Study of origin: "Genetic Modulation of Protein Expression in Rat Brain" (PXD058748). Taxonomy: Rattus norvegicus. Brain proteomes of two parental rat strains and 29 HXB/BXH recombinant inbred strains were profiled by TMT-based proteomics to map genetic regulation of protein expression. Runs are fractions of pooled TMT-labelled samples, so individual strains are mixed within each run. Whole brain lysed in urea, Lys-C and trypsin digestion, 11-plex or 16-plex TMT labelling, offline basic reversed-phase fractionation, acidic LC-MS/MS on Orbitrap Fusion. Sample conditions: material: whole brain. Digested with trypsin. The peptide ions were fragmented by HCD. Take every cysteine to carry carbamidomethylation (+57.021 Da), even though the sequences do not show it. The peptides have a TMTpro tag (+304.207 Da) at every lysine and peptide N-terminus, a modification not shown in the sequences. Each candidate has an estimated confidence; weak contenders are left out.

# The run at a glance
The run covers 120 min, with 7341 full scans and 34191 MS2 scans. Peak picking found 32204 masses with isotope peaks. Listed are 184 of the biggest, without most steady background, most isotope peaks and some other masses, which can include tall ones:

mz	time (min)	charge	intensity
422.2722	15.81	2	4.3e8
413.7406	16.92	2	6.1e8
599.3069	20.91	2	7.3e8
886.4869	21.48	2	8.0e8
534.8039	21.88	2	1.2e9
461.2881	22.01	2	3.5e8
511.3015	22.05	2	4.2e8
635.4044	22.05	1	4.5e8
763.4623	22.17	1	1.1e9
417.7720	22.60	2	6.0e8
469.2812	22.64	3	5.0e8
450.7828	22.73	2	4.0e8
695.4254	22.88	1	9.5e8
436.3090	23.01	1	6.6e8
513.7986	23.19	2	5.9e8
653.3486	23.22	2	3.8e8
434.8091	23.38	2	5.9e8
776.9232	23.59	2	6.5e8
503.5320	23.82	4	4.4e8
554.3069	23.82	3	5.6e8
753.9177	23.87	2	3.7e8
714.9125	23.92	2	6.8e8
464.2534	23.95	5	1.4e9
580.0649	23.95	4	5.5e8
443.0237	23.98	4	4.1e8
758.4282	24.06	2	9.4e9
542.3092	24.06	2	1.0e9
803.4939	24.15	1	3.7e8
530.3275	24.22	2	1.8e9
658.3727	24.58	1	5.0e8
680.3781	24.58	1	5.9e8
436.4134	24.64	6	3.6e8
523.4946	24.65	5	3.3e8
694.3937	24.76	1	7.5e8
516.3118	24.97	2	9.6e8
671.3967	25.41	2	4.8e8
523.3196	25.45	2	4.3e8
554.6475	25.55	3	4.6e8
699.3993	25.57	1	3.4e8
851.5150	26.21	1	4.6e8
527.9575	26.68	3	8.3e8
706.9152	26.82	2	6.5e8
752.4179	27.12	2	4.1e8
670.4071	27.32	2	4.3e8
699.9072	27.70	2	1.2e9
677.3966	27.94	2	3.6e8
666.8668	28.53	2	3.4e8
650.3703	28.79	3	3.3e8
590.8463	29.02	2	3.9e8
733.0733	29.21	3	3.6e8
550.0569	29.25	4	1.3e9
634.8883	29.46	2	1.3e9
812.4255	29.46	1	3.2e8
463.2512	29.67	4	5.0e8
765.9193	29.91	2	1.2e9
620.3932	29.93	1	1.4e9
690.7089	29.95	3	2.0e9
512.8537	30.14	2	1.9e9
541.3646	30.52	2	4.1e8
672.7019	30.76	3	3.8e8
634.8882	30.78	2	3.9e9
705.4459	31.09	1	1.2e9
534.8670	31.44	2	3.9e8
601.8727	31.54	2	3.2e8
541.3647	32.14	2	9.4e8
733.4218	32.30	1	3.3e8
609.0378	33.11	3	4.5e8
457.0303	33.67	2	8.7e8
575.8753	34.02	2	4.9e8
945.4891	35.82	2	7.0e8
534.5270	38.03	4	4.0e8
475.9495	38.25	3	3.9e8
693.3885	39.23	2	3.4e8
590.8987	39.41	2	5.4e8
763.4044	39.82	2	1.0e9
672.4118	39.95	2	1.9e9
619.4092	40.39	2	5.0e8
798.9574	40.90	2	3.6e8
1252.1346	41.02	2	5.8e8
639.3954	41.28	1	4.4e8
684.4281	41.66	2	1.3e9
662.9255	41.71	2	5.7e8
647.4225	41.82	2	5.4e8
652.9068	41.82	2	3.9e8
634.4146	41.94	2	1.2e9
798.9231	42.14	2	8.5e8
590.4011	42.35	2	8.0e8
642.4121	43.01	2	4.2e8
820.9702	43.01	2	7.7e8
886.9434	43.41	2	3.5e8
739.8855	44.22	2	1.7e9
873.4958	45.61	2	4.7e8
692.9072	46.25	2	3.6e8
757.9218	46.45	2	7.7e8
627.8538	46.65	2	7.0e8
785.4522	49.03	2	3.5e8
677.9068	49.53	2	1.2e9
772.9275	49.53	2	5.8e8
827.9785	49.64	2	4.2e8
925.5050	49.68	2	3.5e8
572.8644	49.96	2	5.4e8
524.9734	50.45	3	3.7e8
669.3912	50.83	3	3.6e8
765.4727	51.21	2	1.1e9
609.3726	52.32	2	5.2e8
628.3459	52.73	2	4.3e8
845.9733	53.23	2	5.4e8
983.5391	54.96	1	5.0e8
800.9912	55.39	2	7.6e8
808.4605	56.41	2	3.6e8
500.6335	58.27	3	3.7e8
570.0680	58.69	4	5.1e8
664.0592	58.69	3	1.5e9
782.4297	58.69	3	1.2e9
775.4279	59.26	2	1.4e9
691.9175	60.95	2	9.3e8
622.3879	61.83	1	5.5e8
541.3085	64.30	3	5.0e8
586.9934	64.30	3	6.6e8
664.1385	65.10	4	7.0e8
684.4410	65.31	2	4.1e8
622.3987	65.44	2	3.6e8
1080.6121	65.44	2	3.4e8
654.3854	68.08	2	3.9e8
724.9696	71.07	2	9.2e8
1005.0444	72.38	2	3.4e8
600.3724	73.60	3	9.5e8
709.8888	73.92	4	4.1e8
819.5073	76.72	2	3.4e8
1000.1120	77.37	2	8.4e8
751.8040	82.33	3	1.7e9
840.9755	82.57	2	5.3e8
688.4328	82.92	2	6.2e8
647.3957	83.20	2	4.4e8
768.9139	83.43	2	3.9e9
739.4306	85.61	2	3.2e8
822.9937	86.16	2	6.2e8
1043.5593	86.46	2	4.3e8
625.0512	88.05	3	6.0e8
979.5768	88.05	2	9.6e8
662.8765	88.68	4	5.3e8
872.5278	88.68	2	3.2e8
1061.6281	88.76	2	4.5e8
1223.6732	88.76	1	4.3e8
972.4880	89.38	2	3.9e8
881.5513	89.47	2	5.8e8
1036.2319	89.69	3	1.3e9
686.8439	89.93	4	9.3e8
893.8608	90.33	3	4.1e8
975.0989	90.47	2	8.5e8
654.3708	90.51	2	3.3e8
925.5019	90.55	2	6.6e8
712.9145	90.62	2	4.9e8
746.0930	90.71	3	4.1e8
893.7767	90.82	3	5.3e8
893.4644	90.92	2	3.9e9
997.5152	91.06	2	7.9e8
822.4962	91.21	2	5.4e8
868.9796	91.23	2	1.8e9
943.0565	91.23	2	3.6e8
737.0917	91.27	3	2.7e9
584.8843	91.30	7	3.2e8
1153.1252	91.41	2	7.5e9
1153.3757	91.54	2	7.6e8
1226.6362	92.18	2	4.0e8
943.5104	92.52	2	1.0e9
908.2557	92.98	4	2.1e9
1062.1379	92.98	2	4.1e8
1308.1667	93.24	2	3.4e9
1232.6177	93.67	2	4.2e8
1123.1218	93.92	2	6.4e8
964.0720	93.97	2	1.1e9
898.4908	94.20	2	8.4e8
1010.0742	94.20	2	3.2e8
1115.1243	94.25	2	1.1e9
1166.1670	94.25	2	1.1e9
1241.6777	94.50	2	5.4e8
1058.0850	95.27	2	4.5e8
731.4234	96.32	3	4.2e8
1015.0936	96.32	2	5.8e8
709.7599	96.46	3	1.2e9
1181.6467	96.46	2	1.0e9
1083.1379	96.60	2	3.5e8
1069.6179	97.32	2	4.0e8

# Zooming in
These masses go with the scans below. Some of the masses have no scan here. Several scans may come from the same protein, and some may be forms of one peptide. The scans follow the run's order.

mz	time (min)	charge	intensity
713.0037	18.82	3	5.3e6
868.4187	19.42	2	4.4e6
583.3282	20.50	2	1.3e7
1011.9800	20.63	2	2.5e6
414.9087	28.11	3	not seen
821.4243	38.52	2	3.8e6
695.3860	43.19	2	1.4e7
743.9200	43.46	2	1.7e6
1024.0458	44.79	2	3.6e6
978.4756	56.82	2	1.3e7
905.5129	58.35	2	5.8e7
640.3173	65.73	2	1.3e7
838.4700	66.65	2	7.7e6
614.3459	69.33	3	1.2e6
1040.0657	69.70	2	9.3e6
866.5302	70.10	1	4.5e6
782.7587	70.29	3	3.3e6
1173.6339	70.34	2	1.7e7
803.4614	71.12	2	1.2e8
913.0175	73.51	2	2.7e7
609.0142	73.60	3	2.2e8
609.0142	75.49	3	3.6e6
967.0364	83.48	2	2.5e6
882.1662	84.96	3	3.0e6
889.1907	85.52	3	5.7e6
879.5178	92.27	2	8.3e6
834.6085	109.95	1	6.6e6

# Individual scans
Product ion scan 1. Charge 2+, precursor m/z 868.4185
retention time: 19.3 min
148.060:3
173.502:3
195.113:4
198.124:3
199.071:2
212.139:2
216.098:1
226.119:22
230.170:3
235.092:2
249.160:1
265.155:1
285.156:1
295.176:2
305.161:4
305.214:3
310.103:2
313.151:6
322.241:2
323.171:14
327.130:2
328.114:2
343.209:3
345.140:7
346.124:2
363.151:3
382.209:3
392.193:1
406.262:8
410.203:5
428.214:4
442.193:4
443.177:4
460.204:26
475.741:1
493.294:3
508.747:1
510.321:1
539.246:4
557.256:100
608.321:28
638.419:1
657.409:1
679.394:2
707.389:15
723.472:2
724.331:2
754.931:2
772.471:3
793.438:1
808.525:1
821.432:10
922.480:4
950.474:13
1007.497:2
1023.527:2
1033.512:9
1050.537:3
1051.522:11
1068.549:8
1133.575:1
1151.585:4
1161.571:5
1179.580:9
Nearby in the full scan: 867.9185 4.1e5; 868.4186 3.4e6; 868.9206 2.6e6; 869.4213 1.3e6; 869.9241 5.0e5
Matched peaks:
557.26	y5
608.32	b3
460.20	y4
226.12	int(QP)
707.39	b4
323.17	int(QPP)
950.47	b6
1051.52	b7
821.43	b5
1179.58	b8
1033.51	b7-18
406.26	b1
345.14	y3-18
313.15	int(PQS)
410.20	int(PPQS)
1161.57	b8-18
442.19	y4-18
539.25	y5-18
443.18	y4-17
1151.59	a8
922.48	a6
195.11	int(PP)
198.12	int(QP-28)
305.21	intact tag
148.06	y1
493.29	b2
363.15	y3
1023.53	a7
346.12	y3-17
235.09	y2
679.39	a4
793.44	a5
216.10	int(QS)
Proposed sequence: TSDVNETQPPQSE
Est. probability: 99%
Could also be: none found
Protein: Myosin-10 (Myh10, Q9JLT0)

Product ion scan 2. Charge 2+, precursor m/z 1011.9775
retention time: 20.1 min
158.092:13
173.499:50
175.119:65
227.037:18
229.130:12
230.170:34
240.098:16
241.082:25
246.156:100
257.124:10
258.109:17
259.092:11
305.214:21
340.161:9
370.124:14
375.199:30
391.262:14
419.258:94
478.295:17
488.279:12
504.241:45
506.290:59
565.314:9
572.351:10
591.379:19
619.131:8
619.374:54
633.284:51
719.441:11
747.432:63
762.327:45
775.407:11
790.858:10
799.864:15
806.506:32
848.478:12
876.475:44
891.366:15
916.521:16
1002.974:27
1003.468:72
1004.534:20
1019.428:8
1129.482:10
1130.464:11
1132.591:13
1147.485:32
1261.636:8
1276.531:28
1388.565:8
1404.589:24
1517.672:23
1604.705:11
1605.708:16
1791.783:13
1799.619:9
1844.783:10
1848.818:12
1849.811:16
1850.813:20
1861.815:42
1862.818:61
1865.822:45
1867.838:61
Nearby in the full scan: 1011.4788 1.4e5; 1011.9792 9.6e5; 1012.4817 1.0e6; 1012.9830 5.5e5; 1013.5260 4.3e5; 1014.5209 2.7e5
Matched peaks:
246.16	y2
419.26	b1
1003.47	parent-17^2
175.12	y1
747.43	b4
506.29	b2
619.37	b3
633.28	y5
504.24	y4
762.33	y6
876.48	b5
1147.49	y9
375.20	y3
1276.53	y10
1002.97	parent-18^2
241.08	int(EE-18)
1404.59	y11
1517.67	y12
305.21	intact tag
1004.53	b6
591.38	a3
478.30	a2
258.11	int(QE)
1605.71	y13 isotope
240.10	int(QE-18)
891.37	y7
391.26	a1
1132.59	b7
158.09	y1-17
229.13	y2-17
488.28	b2-18
848.48	a5
719.44	a4
1130.46	y9-17
259.09	int(EE)
1604.71	y13
257.12	int(QQ)
1129.48	y9-18
1261.64	b8
1019.43	y8
Proposed sequence: NSLQEQQEEEEEAR
Est. probability: 99%
Could also be: none found
Protein: Myosin-10 (Myh10, Q9JLT0)

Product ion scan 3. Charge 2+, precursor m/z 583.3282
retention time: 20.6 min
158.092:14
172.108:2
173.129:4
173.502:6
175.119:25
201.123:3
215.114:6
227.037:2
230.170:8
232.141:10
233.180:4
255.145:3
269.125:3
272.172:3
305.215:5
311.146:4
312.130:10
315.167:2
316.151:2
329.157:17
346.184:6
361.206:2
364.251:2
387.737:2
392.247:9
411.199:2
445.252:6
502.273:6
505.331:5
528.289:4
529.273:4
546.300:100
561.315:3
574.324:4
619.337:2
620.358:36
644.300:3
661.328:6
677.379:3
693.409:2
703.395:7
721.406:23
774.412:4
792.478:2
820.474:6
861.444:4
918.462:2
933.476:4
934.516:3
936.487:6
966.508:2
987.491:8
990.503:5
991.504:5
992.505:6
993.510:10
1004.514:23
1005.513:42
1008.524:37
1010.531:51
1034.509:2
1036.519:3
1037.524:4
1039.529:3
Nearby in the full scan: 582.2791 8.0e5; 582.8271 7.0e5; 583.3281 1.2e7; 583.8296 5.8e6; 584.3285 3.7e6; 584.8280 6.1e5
Matched peaks:
546.30	y5
620.36	b3
175.12	y1
721.41	b4
329.16	y3-17
158.09	y1-17
232.14	y2
392.25	b1
703.40	b4-18
346.18	y3
215.11	y2-17
820.47	b5
445.25	y4
661.33	y6
505.33	b2
305.22	intact tag
173.13	int(TV-28)
574.32	parent-18^2
528.29	y5-18
774.41	y7
529.27	y5-17
644.30	y6-17
201.12	int(TV)
934.52	b6
315.17	int(TVN)
693.41	a4
792.48	a5
316.15	int(DTV)
364.25	a1
Proposed sequence: SLDTVNGR
Est. probability: 99%
Could also be: none found
Protein: Inositol polyphosphate-4-phosphatase type I A (Inpp4a, Q62784)

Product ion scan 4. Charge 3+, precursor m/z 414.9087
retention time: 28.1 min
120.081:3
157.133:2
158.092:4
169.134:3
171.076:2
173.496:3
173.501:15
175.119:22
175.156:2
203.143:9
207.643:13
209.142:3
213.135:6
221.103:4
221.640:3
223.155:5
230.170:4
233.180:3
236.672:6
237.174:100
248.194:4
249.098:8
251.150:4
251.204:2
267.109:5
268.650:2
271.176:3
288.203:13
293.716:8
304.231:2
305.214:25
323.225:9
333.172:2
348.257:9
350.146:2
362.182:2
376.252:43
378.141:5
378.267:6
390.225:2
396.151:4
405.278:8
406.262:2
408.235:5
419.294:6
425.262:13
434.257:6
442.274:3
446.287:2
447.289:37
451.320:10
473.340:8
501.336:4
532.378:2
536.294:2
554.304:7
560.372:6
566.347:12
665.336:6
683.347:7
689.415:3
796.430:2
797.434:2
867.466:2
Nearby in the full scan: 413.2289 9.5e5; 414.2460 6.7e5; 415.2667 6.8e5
Matched peaks:
376.25	b1
447.29	b2
305.21	intact tag
175.12	y1
288.20	y2
425.26	y3
348.26	a1
683.35	y5
554.30	y4
419.29	a2
560.37	b3
213.14	y3^2
665.34	y5-18
378.14	int(EEH-18)
408.24	y3-17
396.15	int(EEH)
158.09	y1-17
689.42	b4
271.18	y2-17
532.38	a3
333.17	y5-18^2
867.47	y7
268.65	y4-18^2
536.29	y4-18
796.43	y6
Proposed sequence: AALEEHLR
Est. probability: 99%
Could also be: none found
Protein: Centrosomal protein 170 (Cep170, A0A0G2K315)

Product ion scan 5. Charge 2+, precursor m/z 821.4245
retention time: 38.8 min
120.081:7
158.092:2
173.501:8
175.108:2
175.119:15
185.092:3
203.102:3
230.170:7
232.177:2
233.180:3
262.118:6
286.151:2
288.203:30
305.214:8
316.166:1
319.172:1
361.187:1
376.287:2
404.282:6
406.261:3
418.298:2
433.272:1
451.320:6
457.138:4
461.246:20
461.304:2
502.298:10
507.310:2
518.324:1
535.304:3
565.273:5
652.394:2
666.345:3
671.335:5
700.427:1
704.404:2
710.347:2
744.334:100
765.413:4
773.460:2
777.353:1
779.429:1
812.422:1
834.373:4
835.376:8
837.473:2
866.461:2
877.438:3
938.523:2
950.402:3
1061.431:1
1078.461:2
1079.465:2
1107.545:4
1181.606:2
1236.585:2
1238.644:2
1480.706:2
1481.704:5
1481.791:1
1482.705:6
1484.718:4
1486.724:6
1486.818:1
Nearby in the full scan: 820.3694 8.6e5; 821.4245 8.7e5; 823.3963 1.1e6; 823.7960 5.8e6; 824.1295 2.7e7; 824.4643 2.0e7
Matched peaks:
461.25	y4
175.12	y1
305.21	intact tag
765.41	b4
1107.55	y10
535.30	b2
877.44	y8
406.26	b1
666.35	b3
507.31	a2
158.09	y1-17
1236.59	y11
1181.61	b8
286.15	y2-17
866.46	b5
812.42	parent-18^2
Proposed sequence: TEMVTISDASQR
Est. probability: 99%
Could also be: none found
Protein: Erythrocyte membrane protein band 4.1-like 2 (Epb41l2, A0A0G2K162)

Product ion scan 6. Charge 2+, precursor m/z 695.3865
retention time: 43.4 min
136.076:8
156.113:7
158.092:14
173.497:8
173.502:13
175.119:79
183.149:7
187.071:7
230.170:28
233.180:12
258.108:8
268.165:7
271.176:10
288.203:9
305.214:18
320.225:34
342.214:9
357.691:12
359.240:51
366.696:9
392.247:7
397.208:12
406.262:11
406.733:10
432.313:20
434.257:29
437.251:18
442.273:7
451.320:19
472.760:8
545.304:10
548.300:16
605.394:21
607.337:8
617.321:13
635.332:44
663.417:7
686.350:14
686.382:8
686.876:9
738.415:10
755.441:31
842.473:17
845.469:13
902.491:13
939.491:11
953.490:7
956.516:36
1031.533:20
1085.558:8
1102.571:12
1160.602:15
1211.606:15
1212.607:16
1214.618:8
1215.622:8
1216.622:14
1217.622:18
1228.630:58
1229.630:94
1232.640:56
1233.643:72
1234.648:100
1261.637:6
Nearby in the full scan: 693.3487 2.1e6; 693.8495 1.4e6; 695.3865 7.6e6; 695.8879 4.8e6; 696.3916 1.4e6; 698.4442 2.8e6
Matched peaks:
175.12	y1
359.24	y3
635.33	b3
755.44	y7
1031.53	b7
305.21	intact tag
158.09	y1-17
617.32	b3-18
397.21	int(PVEA)
1102.57	b8
406.26	b1
271.18	y2-17
738.42	y7-17
288.20	y2
686.88	parent-17^2
342.21	y3-17
686.38	parent-18^2
607.34	a3
Proposed sequence: TNDPVEAALR
Est. probability: 95%
Could also be: none found
Protein: a variant or close relative of Ankyrin 3 (Ank3, A0ABK0M8U1)

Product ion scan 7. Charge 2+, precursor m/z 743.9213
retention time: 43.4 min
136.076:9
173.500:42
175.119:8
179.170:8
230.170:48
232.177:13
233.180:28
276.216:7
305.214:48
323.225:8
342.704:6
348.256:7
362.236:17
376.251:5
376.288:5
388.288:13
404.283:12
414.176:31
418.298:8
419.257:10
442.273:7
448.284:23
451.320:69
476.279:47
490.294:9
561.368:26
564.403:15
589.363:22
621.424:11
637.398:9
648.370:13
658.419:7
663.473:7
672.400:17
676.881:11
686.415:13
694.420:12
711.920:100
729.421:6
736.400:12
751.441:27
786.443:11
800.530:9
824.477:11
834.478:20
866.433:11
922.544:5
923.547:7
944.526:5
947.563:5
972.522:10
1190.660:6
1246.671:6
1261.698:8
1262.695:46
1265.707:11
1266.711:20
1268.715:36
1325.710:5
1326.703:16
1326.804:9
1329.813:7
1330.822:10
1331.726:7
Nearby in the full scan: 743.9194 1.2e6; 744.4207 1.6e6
Matched peaks:
711.92	parent-64^2
451.32	y1
305.21	intact tag
476.28	b2
751.44	y4
561.37	a3
448.28	a2
589.36	b3
834.48	y5-64
672.40	b4-64
362.24	b1
694.42	y3
736.40	b4
786.44	b6-64
972.52	b7-64
637.40	y2
729.42	b5-64
947.56	y6-64
Proposed sequence: GNLM[Oxidation]GGWK
Est. probability: 99%
Could also be: none found
Protein: Cerebellin-1 (Cbln1, P63182) (or a close relative)

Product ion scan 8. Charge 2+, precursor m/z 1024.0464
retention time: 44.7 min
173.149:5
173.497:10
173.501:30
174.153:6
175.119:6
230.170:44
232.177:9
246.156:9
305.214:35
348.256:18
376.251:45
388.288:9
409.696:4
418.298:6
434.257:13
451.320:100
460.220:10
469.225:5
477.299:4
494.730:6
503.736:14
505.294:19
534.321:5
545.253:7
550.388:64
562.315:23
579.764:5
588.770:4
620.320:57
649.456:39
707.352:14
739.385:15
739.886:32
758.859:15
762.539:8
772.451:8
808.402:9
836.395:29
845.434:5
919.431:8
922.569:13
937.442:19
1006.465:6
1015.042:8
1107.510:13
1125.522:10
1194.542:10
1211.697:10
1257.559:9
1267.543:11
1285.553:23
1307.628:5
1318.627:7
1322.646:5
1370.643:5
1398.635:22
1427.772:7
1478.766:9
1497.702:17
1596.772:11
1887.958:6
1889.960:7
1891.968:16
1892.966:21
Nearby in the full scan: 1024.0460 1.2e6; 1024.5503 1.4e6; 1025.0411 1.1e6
Matched peaks:
451.32	y1
550.39	y2
620.32	b3
376.25	b1
649.46	y3
305.21	intact tag
836.40	b5
1285.55	b9
1398.64	b10
505.29	b2
937.44	b6
348.26	a1
1497.70	b11
707.35	b4
1107.51	b8-18
922.57	y5
1267.54	b9-18
1596.77	b12
1125.52	b8
1211.70	y8
1257.56	a9
808.40	a5
762.54	y4
919.43	b6-18
1015.04	parent-18^2
1427.77	y10
1006.47	b7-18
1370.64	a10
477.30	a2
Proposed sequence: AEDSETSTCIVVK
Est. probability: 99%
Could also be: none found
Protein: Prolyl endopeptidase-like (Prepl, Q5HZA6)

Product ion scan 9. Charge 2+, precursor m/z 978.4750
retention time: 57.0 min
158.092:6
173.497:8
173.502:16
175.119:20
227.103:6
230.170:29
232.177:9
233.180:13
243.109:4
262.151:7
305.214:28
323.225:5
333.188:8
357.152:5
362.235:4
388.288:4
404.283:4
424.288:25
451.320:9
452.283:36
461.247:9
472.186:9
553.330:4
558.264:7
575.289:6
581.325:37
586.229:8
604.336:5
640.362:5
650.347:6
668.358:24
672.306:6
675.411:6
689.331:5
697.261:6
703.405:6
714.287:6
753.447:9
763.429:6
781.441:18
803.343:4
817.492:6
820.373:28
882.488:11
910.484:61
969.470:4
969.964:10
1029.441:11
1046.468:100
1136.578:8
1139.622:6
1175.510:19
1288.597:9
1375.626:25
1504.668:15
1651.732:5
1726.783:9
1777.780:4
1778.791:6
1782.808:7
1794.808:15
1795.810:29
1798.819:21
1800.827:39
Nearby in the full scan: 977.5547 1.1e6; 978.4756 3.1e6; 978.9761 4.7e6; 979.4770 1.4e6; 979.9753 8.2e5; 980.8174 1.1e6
Matched peaks:
1046.47	y9
910.48	b5
581.33	b2
452.28	b1
305.21	intact tag
820.37	y7
424.29	a1
1375.63	y12
668.36	b3
175.12	y1
1175.51	y10
781.44	b4
1504.67	y13
1029.44	y9-17
882.49	a5
969.96	parent-17^2
461.25	y4
472.19	int(PEMN)
1288.60	y11
753.45	a4
333.19	y3
1136.58	b7
586.23	int(PEMNN)
262.15	y2
558.26	y5-17
227.10	int(EP)
575.29	y5
158.09	y1-17
714.29	int(PEMNNQ)
763.43	b4-18
650.35	b3-18
672.31	y6-17
689.33	y6
357.15	int(NNQ)
640.36	a3
243.11	int(NQ)
803.34	y7-17
969.47	parent-18^2
553.33	a2
Proposed sequence: FESLEPEMNNQASR
Est. probability: 99%
Could also be: none found
Protein: Spectrin beta chain (Sptbn1, A6JQC5)

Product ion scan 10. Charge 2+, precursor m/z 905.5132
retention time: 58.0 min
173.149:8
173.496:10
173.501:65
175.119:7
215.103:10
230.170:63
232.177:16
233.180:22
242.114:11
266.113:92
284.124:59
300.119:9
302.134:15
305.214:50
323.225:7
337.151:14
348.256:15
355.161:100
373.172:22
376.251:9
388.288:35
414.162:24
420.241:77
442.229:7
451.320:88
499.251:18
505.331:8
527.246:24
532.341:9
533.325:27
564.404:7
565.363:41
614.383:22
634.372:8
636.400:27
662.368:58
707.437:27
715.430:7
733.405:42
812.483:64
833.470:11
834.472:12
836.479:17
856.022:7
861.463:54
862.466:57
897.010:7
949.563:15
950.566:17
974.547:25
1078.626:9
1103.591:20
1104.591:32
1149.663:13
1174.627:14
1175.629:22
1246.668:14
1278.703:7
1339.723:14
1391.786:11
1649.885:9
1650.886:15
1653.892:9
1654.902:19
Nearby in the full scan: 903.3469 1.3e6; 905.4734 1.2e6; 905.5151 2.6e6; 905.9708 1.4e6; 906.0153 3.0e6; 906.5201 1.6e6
Matched peaks:
451.32	y1
420.24	b1
662.37	b3
862.47	b5 isotope
861.46	b5
305.21	intact tag
733.41	b4
565.36	y2
707.44	y4
636.40	y3
533.33	b2
974.55	b6
1103.59	b7
836.48	y5
950.57	y6 isotope
949.56	y6
1174.63	b8
833.47	a5
505.33	a2
634.37	a3
442.23	int(LEAQ)
Proposed sequence: DLEAQIEAANK
Est. probability: 99%
Could also be: none found
Protein: Myosin-10 (Myh10, Q9JLT0)

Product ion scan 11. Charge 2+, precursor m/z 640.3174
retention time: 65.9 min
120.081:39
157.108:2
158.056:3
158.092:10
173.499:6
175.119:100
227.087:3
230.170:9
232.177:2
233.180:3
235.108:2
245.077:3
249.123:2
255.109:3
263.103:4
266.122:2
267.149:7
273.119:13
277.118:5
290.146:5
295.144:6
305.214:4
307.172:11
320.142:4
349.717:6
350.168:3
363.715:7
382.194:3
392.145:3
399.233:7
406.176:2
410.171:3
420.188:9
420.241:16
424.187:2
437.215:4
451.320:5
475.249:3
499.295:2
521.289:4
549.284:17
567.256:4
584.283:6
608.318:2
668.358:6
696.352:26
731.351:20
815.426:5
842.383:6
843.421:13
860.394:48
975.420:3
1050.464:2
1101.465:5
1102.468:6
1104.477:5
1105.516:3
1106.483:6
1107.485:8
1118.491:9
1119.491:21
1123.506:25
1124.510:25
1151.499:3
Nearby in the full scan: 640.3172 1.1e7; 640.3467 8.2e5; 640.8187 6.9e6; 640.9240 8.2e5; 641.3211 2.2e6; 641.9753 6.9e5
Matched peaks:
175.12	y1
860.39	y6
120.08	imm(F)
696.35	b3
731.35	y5
549.28	b2
420.24	b1
273.12	y2-17
843.42	b4
158.09	y1-17
420.19	y3-17
267.15	int(FF-28)
295.14	int(FF)
584.28	y4
668.36	a3
842.38	y6-18
815.43	a4
290.15	y2
277.12	int(EF)
263.10	int(FD)
437.22	y3
567.26	y4-17
521.29	a2
305.21	intact tag
410.17	int(FFD)
1105.52	b6
424.19	int(EFF)
157.11	y1-18
406.18	int(EFF-18)
235.11	int(FD-28)
249.12	int(EF-28)
Proposed sequence: DEFFFDR
Est. probability: 99%
Could also be: none found
Protein: Voltage-gated potassium channel KCNC3 (Kcnc3, Q01956) (or a close relative)

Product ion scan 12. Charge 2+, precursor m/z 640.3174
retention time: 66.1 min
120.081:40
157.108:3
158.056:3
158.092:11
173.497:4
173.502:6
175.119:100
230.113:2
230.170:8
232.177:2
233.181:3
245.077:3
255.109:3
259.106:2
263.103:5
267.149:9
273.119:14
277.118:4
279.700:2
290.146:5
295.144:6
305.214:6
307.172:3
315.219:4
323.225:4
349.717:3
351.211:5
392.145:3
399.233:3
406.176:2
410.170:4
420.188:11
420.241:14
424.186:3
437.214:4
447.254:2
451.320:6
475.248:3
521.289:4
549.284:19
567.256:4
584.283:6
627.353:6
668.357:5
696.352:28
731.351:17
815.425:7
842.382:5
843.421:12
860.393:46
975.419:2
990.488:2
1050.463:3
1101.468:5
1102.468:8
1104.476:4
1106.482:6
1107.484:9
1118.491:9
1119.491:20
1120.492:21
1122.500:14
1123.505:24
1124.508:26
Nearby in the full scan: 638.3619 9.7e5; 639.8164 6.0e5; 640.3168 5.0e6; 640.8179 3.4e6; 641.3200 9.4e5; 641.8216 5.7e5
Same precursor as scan 11 and at about the same time. Recurring here: scan 11's b3, b4, y1, y2, y3, y4, y5 and y6.
Matched peaks:
175.12	y1
860.39	y6
120.08	imm(F)
696.35	b3
549.28	b2
731.35	y5
273.12	y2-17
420.24	b1
843.42	b4
158.09	y1-17
420.19	y3-17
267.15	int(FF-28)
815.43	a4
584.28	y4
295.14	int(FF)
305.21	intact tag
290.15	y2
668.36	a3
842.38	y6-18
263.10	int(FD)
437.21	y3
410.17	int(FFD)
277.12	int(EF)
567.26	y4-17
521.29	a2
424.19	int(EFF)
157.11	y1-18
259.11	int(EF-18)
990.49	b5
406.18	int(EFF-18)
Proposed sequence: DEFFFDR
Est. probability: 99%
Could also be: none found
Protein: Voltage-gated potassium channel KCNC3 (Kcnc3, Q01956) (or a close relative)

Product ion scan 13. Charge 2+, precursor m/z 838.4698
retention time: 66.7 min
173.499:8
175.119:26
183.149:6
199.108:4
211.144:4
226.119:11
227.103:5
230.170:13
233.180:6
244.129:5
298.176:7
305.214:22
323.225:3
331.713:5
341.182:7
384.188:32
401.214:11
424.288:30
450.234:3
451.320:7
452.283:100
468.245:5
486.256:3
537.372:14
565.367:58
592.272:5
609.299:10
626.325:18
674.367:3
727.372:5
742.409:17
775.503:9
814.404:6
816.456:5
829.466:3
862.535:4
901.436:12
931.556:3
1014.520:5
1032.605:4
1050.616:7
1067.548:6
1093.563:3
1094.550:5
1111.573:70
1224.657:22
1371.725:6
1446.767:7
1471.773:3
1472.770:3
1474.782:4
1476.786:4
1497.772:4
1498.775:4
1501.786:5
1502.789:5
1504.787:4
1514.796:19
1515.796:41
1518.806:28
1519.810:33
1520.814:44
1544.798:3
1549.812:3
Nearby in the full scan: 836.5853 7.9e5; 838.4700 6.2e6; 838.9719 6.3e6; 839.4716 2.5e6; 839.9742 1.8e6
Matched peaks:
452.28	b1
1111.57	y10
565.37	b2
384.19	y3-17
424.29	a1
175.12	y1
305.21	intact tag
1224.66	y11
626.33	y5
537.37	a2
901.44	y8
401.21	y3
226.12	int(PQ)
609.30	y5-17
775.50	b4
298.18	int(PIS)
1050.62	b7
814.40	y7
183.15	int(LP-28)
1094.55	y10-17
1014.52	y9
727.37	y6
227.10	int(PE)
862.54	b5
211.14	int(LP)
1032.61	b7-18
199.11	int(TP)
829.47	parent-18^2
931.56	b6-18
486.26	int(PISST)
1093.56	y10-18
Proposed sequence: FLPISSTPQPER
Est. probability: 99%
Could also be: none found
Protein: Spire-type actin nucleation factor 1 (Spire1, A0A0G2JZR0)

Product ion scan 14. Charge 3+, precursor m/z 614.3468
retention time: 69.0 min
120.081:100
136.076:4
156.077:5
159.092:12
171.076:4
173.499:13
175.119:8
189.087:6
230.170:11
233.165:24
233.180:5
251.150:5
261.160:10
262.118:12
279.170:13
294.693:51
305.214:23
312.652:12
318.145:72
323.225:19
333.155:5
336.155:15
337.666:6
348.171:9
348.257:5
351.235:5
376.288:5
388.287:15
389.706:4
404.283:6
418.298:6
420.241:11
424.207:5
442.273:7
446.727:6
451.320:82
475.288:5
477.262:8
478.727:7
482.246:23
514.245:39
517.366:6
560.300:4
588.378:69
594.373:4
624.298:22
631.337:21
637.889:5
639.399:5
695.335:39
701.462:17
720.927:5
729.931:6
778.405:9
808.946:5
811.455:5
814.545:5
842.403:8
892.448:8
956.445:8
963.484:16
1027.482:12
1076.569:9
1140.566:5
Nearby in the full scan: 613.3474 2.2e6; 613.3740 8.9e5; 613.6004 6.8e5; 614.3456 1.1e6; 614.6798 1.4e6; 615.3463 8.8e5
Matched peaks:
120.08	imm(F)
451.32	y1
588.38	y2
294.69	y2^2
695.34	b4
305.21	intact tag
624.30	b3
631.34	b4-64
701.46	y3
963.48	b7-64
262.12	int(FN)
1027.48	b7
420.24	b1
778.41	b5-64
1076.57	b8-64
892.45	b6-64
956.45	b6
477.26	b2
842.40	b5
1140.57	b8
251.15	int(IH)
351.24	y3^2
333.16	int(AFN)
814.55	y4
560.30	b3-64
Proposed sequence: DGM[Oxidation]AFNALIHK
Est. probability: 99%
Could also be: none found
Protein: Spectrin beta chain (Sptbn1, A6JQC5)

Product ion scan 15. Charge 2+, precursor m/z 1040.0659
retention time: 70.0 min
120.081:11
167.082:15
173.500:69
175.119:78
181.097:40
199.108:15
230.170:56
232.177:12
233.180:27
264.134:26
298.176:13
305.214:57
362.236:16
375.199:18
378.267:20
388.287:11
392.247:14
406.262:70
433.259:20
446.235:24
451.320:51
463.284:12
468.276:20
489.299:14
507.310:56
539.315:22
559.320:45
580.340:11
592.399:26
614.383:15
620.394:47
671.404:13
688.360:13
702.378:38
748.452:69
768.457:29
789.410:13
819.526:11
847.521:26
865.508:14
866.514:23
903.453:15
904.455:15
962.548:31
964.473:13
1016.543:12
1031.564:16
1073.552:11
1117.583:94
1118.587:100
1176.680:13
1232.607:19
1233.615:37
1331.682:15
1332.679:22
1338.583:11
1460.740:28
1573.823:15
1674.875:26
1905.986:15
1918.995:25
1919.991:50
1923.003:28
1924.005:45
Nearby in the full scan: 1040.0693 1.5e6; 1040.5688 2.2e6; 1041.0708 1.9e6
Matched peaks:
1118.59	y10 isotope
1117.58	y10
175.12	y1
406.26	b1
748.45	b4
305.21	intact tag
507.31	b2
620.39	b3
559.32	y5
962.55	b6
592.40	a3
847.52	b5
446.24	y4
1332.68	y12 isotope
378.27	a1
1232.61	y11
375.20	y3
904.46	y8 isotope
1331.68	y12
903.45	y8
489.30	b2-18
1176.68	b8
688.36	y6
789.41	y7
1016.54	y9
819.53	a5
Proposed sequence: TTLQVDTLNTELAAER
Est. probability: 99%
Could also be: none found
Protein: Myosin-10 (Myh10, Q9JLT0)

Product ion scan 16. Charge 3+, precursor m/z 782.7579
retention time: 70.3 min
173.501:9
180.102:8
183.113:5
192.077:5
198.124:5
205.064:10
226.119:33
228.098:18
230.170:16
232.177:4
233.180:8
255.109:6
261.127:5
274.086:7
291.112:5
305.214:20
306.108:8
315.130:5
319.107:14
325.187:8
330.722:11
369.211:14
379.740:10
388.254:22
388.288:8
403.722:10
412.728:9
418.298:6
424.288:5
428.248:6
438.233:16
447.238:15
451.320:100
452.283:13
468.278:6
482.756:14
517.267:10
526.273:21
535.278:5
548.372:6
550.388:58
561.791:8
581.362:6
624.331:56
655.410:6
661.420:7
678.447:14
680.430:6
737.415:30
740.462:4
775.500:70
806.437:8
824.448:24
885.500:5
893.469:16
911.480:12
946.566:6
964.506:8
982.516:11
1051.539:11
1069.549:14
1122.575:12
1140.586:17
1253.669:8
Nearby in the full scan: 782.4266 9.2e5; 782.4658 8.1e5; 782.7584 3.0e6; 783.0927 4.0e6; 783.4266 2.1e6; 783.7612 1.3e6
Matched peaks:
451.32	y1
775.50	y4
550.39	y2
624.33	b3
226.12	int(PQ)
737.42	b4
824.45	b5
388.25	y4^2
305.21	intact tag
1140.59	b9
893.47	b6-18
319.11	int(M[Oxidation]GN)
678.45	y3
1069.55	b8
452.28	b1
1122.58	b9-18
911.48	b6
982.52	b7
1051.54	b8-18
379.74	y4-17^2
205.06	int(M[Oxidation]G)
964.51	b7-18
325.19	int(PQV)
1253.67	b10
806.44	b5-18
661.42	y3-17
946.57	y6
261.13	int(IM[Oxidation])
198.12	int(PQ-28)
424.29	a1
Proposed sequence: FGDLSSASAIM[Oxidation]GNPQVK
Est. probability: 99%
Could also be: none found
Protein: Hemoglobin subunit beta-2 (P11517) (or a close relative)

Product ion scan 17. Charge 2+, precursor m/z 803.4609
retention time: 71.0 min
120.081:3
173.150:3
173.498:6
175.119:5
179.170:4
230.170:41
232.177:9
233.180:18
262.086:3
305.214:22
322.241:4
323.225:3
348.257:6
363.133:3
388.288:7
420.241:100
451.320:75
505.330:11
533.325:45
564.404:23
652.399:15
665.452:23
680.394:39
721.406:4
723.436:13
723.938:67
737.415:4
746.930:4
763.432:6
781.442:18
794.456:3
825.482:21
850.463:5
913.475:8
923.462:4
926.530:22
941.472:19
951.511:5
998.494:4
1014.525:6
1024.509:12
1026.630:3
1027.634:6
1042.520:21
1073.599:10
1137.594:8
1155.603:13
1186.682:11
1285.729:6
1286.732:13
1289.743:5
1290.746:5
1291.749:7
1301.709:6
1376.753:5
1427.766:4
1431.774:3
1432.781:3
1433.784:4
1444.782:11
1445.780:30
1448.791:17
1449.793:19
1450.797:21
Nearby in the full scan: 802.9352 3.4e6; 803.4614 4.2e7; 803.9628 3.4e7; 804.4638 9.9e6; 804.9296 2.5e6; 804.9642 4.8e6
Matched peaks:
420.24	b1
451.32	y1
533.33	b2
680.39	b3
564.40	y2
665.45	y3
926.53	y5
305.21	intact tag
1042.52	b6
825.48	y4
941.47	b5
781.44	b4
652.40	a3
1155.60	b7
1024.51	b6-18
1186.68	y7
505.33	a2
1073.60	y6
1137.59	b7-18
913.48	a5
1014.53	a6
763.43	b4-18
923.46	b5-18
120.08	imm(F)
794.46	parent-18^2
363.13	int(TCT)
262.09	int(TC)
Proposed sequence: DLFTCTIK
Est. probability: 99%
Could also be: none found
Protein: Cullin-associated NEDD8-dissociated protein 1 (Cand1, P97536)

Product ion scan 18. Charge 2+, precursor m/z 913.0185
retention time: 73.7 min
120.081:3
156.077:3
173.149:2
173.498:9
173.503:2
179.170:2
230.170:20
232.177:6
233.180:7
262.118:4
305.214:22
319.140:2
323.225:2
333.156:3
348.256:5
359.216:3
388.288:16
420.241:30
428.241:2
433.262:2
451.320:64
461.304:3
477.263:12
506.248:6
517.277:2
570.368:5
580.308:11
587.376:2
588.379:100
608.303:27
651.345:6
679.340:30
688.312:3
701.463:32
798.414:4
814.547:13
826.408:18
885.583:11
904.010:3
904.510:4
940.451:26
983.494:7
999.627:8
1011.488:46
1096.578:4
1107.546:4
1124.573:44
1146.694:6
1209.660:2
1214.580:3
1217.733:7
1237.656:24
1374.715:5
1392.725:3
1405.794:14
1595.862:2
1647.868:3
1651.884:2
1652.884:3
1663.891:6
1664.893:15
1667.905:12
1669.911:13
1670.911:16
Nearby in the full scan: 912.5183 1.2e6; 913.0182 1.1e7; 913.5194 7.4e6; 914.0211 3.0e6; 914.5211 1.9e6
Relative to scan 14, the neutral mass is about 16.00 Da lighter. Recurring here: that scan's b1, b2, y1, y2, y3 and y4. Shifted by that mass: scan 14's b3 to 608.30, b4 to 679.34, b5 to 826.41, b6 to 940.45, b7 to 1011.49.
Matched peaks:
588.38	y2
451.32	y1
1011.49	b7
1124.57	b8
701.46	y3
420.24	b1
679.34	b4
608.30	b3
940.45	b6
1237.66	b9
305.21	intact tag
826.41	b5
1405.79	y10
814.55	y4
477.26	b2
580.31	a3
885.58	y5
999.63	y6
983.49	a7
1217.73	y8
651.35	a4
1146.69	y7
1374.72	b10
570.37	y2-18
1096.58	a8
1107.55	b8-17
798.41	a5
262.12	int(FN)
904.51	parent-17^2
333.16	int(AFN)
120.08	imm(F)
904.01	parent-18^2
1209.66	a9
Proposed sequence: DGMAFNALIHK
Est. probability: 99%
Could also be: none found
Protein: Spectrin beta chain (Sptbn1, A6JQC5)

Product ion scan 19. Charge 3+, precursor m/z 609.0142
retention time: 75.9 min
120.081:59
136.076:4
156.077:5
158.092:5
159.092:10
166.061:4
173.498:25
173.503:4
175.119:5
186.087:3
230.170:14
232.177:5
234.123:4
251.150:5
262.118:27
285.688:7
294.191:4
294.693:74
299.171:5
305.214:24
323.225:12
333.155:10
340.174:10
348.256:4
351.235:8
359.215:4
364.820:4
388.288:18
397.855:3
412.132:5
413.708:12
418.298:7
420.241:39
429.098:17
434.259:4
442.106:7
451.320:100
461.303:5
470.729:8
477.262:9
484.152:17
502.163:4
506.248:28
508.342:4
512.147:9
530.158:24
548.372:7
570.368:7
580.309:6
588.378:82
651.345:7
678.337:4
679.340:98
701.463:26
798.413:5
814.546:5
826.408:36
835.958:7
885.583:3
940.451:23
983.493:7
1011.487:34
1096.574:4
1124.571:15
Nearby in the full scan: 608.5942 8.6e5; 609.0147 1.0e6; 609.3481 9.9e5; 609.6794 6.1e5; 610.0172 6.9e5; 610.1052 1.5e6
Same neutral mass as scan 18, in a different charge state, but 2 min later. Recurring here: scan 18's b6, b7, b8, y1, y2, y3, y4 and y5.
Matched peaks:
451.32	y1
679.34	b4
588.38	y2
294.69	y2^2
120.08	imm(F)
420.24	b1
826.41	b5
1011.49	b7
262.12	int(FN)
701.46	y3
305.21	intact tag
940.45	b6
1124.57	b8
333.16	int(AFN)
477.26	b2
351.24	y3^2
651.35	a4
983.49	a7
570.37	y2-18
580.31	a3
251.15	int(IH)
814.55	y4
158.09	int(NA-28)
798.41	a5
299.17	int(NAL)
1096.57	a8
234.12	int(FN-28)
186.09	int(NA)
885.58	y5
Proposed sequence: DGMAFNALIHK
Est. probability: 99%
Could also be: none found
Protein: Spectrin beta chain (Sptbn1, A6JQC5)

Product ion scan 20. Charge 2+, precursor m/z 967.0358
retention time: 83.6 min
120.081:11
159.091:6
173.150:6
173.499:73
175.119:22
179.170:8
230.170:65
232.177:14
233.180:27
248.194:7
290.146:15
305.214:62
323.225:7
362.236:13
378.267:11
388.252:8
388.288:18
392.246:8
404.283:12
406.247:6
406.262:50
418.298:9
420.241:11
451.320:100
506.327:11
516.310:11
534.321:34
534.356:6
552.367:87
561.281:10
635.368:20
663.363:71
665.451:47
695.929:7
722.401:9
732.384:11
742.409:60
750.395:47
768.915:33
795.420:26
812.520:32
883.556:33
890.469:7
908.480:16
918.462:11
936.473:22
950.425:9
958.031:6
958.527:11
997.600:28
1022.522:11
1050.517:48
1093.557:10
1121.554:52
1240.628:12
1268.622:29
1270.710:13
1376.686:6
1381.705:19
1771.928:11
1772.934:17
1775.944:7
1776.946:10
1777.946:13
Matched peaks:
451.32	y1
552.37	y2
663.36	b3
305.21	intact tag
1121.55	b7
406.26	b1
1050.52	b6
665.45	y3
750.40	b4
534.32	b2
883.56	y5
812.52	y4
1268.62	b8
997.60	y6
936.47	b5
635.37	a3
1381.71	b9
908.48	a5
1270.71	y8
1240.63	a8
120.08	imm(F)
1022.52	a6
506.33	a2
918.46	b5-18
378.27	a1
958.53	parent-17^2
516.31	b2-18
732.38	b4-18
1093.56	a7
722.40	a4
534.36	y2-18
958.03	parent-18^2
159.09	imm(W)
Proposed sequence: TQESWNAFLTK
Est. probability: 99%
Could also be: none found
Protein: Trafficking protein particle complex subunit 10 (Trappc10, F1MAQ4)

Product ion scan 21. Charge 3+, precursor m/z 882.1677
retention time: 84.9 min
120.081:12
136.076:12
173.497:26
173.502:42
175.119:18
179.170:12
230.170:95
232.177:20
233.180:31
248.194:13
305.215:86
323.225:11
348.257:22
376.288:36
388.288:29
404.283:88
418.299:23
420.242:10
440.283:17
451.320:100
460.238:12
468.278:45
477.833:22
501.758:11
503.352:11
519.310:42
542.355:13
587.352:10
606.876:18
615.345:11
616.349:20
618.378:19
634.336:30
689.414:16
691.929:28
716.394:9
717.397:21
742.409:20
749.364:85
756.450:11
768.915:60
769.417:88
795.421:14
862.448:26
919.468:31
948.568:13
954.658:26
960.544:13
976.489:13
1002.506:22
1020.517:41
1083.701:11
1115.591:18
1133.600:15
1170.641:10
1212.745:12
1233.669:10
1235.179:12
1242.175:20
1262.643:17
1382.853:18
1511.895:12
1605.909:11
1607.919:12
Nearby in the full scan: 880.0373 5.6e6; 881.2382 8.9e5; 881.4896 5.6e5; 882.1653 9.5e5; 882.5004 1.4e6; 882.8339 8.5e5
Matched peaks:
451.32	y1
404.28	b1
305.22	intact tag
749.36	b4
519.31	b2
1020.52	b7
376.29	a1
919.47	b6
634.34	b3
691.93	y7^2
862.45	b5
954.66	y3
1002.51	b7-18
477.83	y3^2
1115.59	b8-18
1382.85	y7
606.88	y5^2
1262.64	b9
1133.60	b8
948.57	y12^2
542.36	y4^2
1511.90	y8
1212.75	y5
756.45	y8^2
1083.70	y4
Proposed sequence: VDDDLGTIEGLEEAKK
Est. probability: 99%
Could also be: none found
Protein: Myosin-10 (Myh10, Q9JLT0)

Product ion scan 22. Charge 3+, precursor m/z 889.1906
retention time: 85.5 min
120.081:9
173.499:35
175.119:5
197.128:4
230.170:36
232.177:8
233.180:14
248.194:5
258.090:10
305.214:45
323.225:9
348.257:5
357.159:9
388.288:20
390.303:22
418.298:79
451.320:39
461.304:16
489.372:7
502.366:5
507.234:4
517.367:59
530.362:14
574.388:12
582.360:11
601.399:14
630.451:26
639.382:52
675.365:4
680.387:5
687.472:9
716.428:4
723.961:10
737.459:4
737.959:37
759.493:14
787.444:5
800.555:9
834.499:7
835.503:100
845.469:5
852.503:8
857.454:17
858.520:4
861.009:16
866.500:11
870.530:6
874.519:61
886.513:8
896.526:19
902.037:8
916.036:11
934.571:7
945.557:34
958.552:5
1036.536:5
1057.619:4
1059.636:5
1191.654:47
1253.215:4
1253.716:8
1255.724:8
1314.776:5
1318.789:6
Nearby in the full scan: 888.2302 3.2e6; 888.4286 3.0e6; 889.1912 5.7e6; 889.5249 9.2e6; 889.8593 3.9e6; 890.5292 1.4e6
Matched peaks:
835.50	y5
418.30	b1
874.52	b5
517.37	b2
639.38	y3
1191.65	y8
305.21	intact tag
451.32	y1
737.96	b8^2
945.56	b6
630.45	b3
390.30	a1
896.53	y11^2
861.01	y10^2
530.36	int(PK)
759.49	b4
601.40	int(APK)
866.50	b10^2
916.04	b11^2
582.36	y2
258.09	int(PC)
357.16	int(PCV)
886.51	int(PKPCV)
934.57	y6
489.37	a2
787.44	int(PKPC)
502.37	int(PK-28)
716.43	int(DAPK)
197.13	int(VP)
Proposed sequence: LVIEDAPKPCVPVGMK
Est. probability: 99%
Could also be: none found
Protein: Ankyrin 3 (Ank3, A0ABK0M8U1)

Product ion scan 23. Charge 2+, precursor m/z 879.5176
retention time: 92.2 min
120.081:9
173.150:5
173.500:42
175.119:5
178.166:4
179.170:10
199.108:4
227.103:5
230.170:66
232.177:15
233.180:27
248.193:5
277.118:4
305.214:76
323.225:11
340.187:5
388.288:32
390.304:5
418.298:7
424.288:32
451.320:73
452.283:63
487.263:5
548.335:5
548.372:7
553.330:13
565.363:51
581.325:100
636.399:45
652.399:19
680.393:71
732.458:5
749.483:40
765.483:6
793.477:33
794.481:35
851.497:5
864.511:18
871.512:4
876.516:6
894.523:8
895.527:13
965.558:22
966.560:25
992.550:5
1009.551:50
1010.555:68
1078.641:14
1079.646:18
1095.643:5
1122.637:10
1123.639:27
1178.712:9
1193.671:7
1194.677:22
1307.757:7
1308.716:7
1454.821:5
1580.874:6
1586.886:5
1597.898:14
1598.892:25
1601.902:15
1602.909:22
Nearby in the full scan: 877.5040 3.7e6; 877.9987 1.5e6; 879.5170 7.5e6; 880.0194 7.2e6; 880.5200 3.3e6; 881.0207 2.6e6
Matched peaks:
581.33	b2
305.21	intact tag
451.32	y1
680.39	b3
452.28	b1
565.36	y2
1009.55	b6
636.40	y3
749.48	y4
793.48	b4
424.29	a1
966.56	y6 isotope
965.56	y6
652.40	a3
864.51	y5
1079.65	y7 isotope
1078.64	y7
553.33	a2
1122.64	b7
120.08	imm(F)
894.52	b5
1193.67	b8
765.48	a4
876.52	b5-18
732.46	y4-17
548.34	y2-17
Proposed sequence: FEVLTDLANK
Est. probability: 99%
Could also be: none found
Protein: Protein phosphatase 1L (Ppm1l, A6J5N2)

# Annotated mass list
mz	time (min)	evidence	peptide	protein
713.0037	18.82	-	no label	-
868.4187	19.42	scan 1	TSDVNETQPPQSE	Myh10
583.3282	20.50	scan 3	SLDTVNGR	Inpp4a
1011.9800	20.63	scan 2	NSLQEQQEEEEEAR	Myh10
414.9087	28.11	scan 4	AALEEHLR	Cep170
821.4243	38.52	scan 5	TEMVTISDASQR	Epb41l2
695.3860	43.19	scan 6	TNDPVEAALR	a variant or close relative of Ank3
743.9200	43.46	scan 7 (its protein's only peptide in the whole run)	GNLM[Oxidation]GGWK	Cbln1 (or a close relative) (rests on one peptide)
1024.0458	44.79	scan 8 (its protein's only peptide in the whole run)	AEDSETSTCIVVK	Prepl (rests on one peptide)
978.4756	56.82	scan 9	FESLEPEMNNQASR	Sptbn1
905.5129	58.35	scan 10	DLEAQIEAANK	Myh10
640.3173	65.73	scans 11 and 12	DEFFFDR	Kcnc3 (or a close relative)
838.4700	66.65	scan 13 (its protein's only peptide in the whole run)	FLPISSTPQPER	Spire1 (rests on one peptide)
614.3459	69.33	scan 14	DGM[Oxidation]AFNALIHK	Sptbn1
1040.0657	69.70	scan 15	TTLQVDTLNTELAAER	Myh10
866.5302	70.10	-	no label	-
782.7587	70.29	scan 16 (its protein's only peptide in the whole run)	FGDLSSASAIM[Oxidation]GNPQVK	Hemoglobin subunit beta-2 (P11517) (or a close relative) (rests on one peptide)
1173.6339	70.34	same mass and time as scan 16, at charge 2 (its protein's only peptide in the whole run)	FGDLSSASAIM[Oxidation]GNPQVK	Hemoglobin subunit beta-2 (P11517) (or a close relative) (rests on one peptide)
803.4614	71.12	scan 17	DLFTCTIK	Cand1
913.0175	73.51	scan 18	DGMAFNALIHK	Sptbn1
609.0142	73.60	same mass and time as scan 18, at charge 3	DGMAFNALIHK	Sptbn1
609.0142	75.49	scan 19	DGMAFNALIHK	Sptbn1
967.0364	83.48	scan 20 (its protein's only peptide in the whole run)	TQESWNAFLTK	Trappc10 (rests on one peptide)
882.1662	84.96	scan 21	VDDDLGTIEGLEEAKK	Myh10
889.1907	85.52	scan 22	LVIEDAPKPCVPVGMK	Ank3
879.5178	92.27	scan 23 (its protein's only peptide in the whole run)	FEVLTDLANK	Ppm1l (rests on one peptide)
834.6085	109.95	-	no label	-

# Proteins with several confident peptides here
- Scans 1, 2, 10, 15 and 21: 5 peptides of Myosin-10 (Myh10, Q9JLT0). These scans cover residues 1346-1359, 1380-1395, 1628-1638, 1762-1777 and 1964-1976 of its 1976 residues.
- Scans 6 and 22: 2 peptides of Ankyrin 3 (Ank3, A0ABK0M8U1) or of its close relatives.
- Scans 9, 14, 18 and 19: 2 peptides of Spectrin beta chain (Sptbn1, A6JQC5). These scans cover residues 204-214 and 891-904 of its 2363 residues.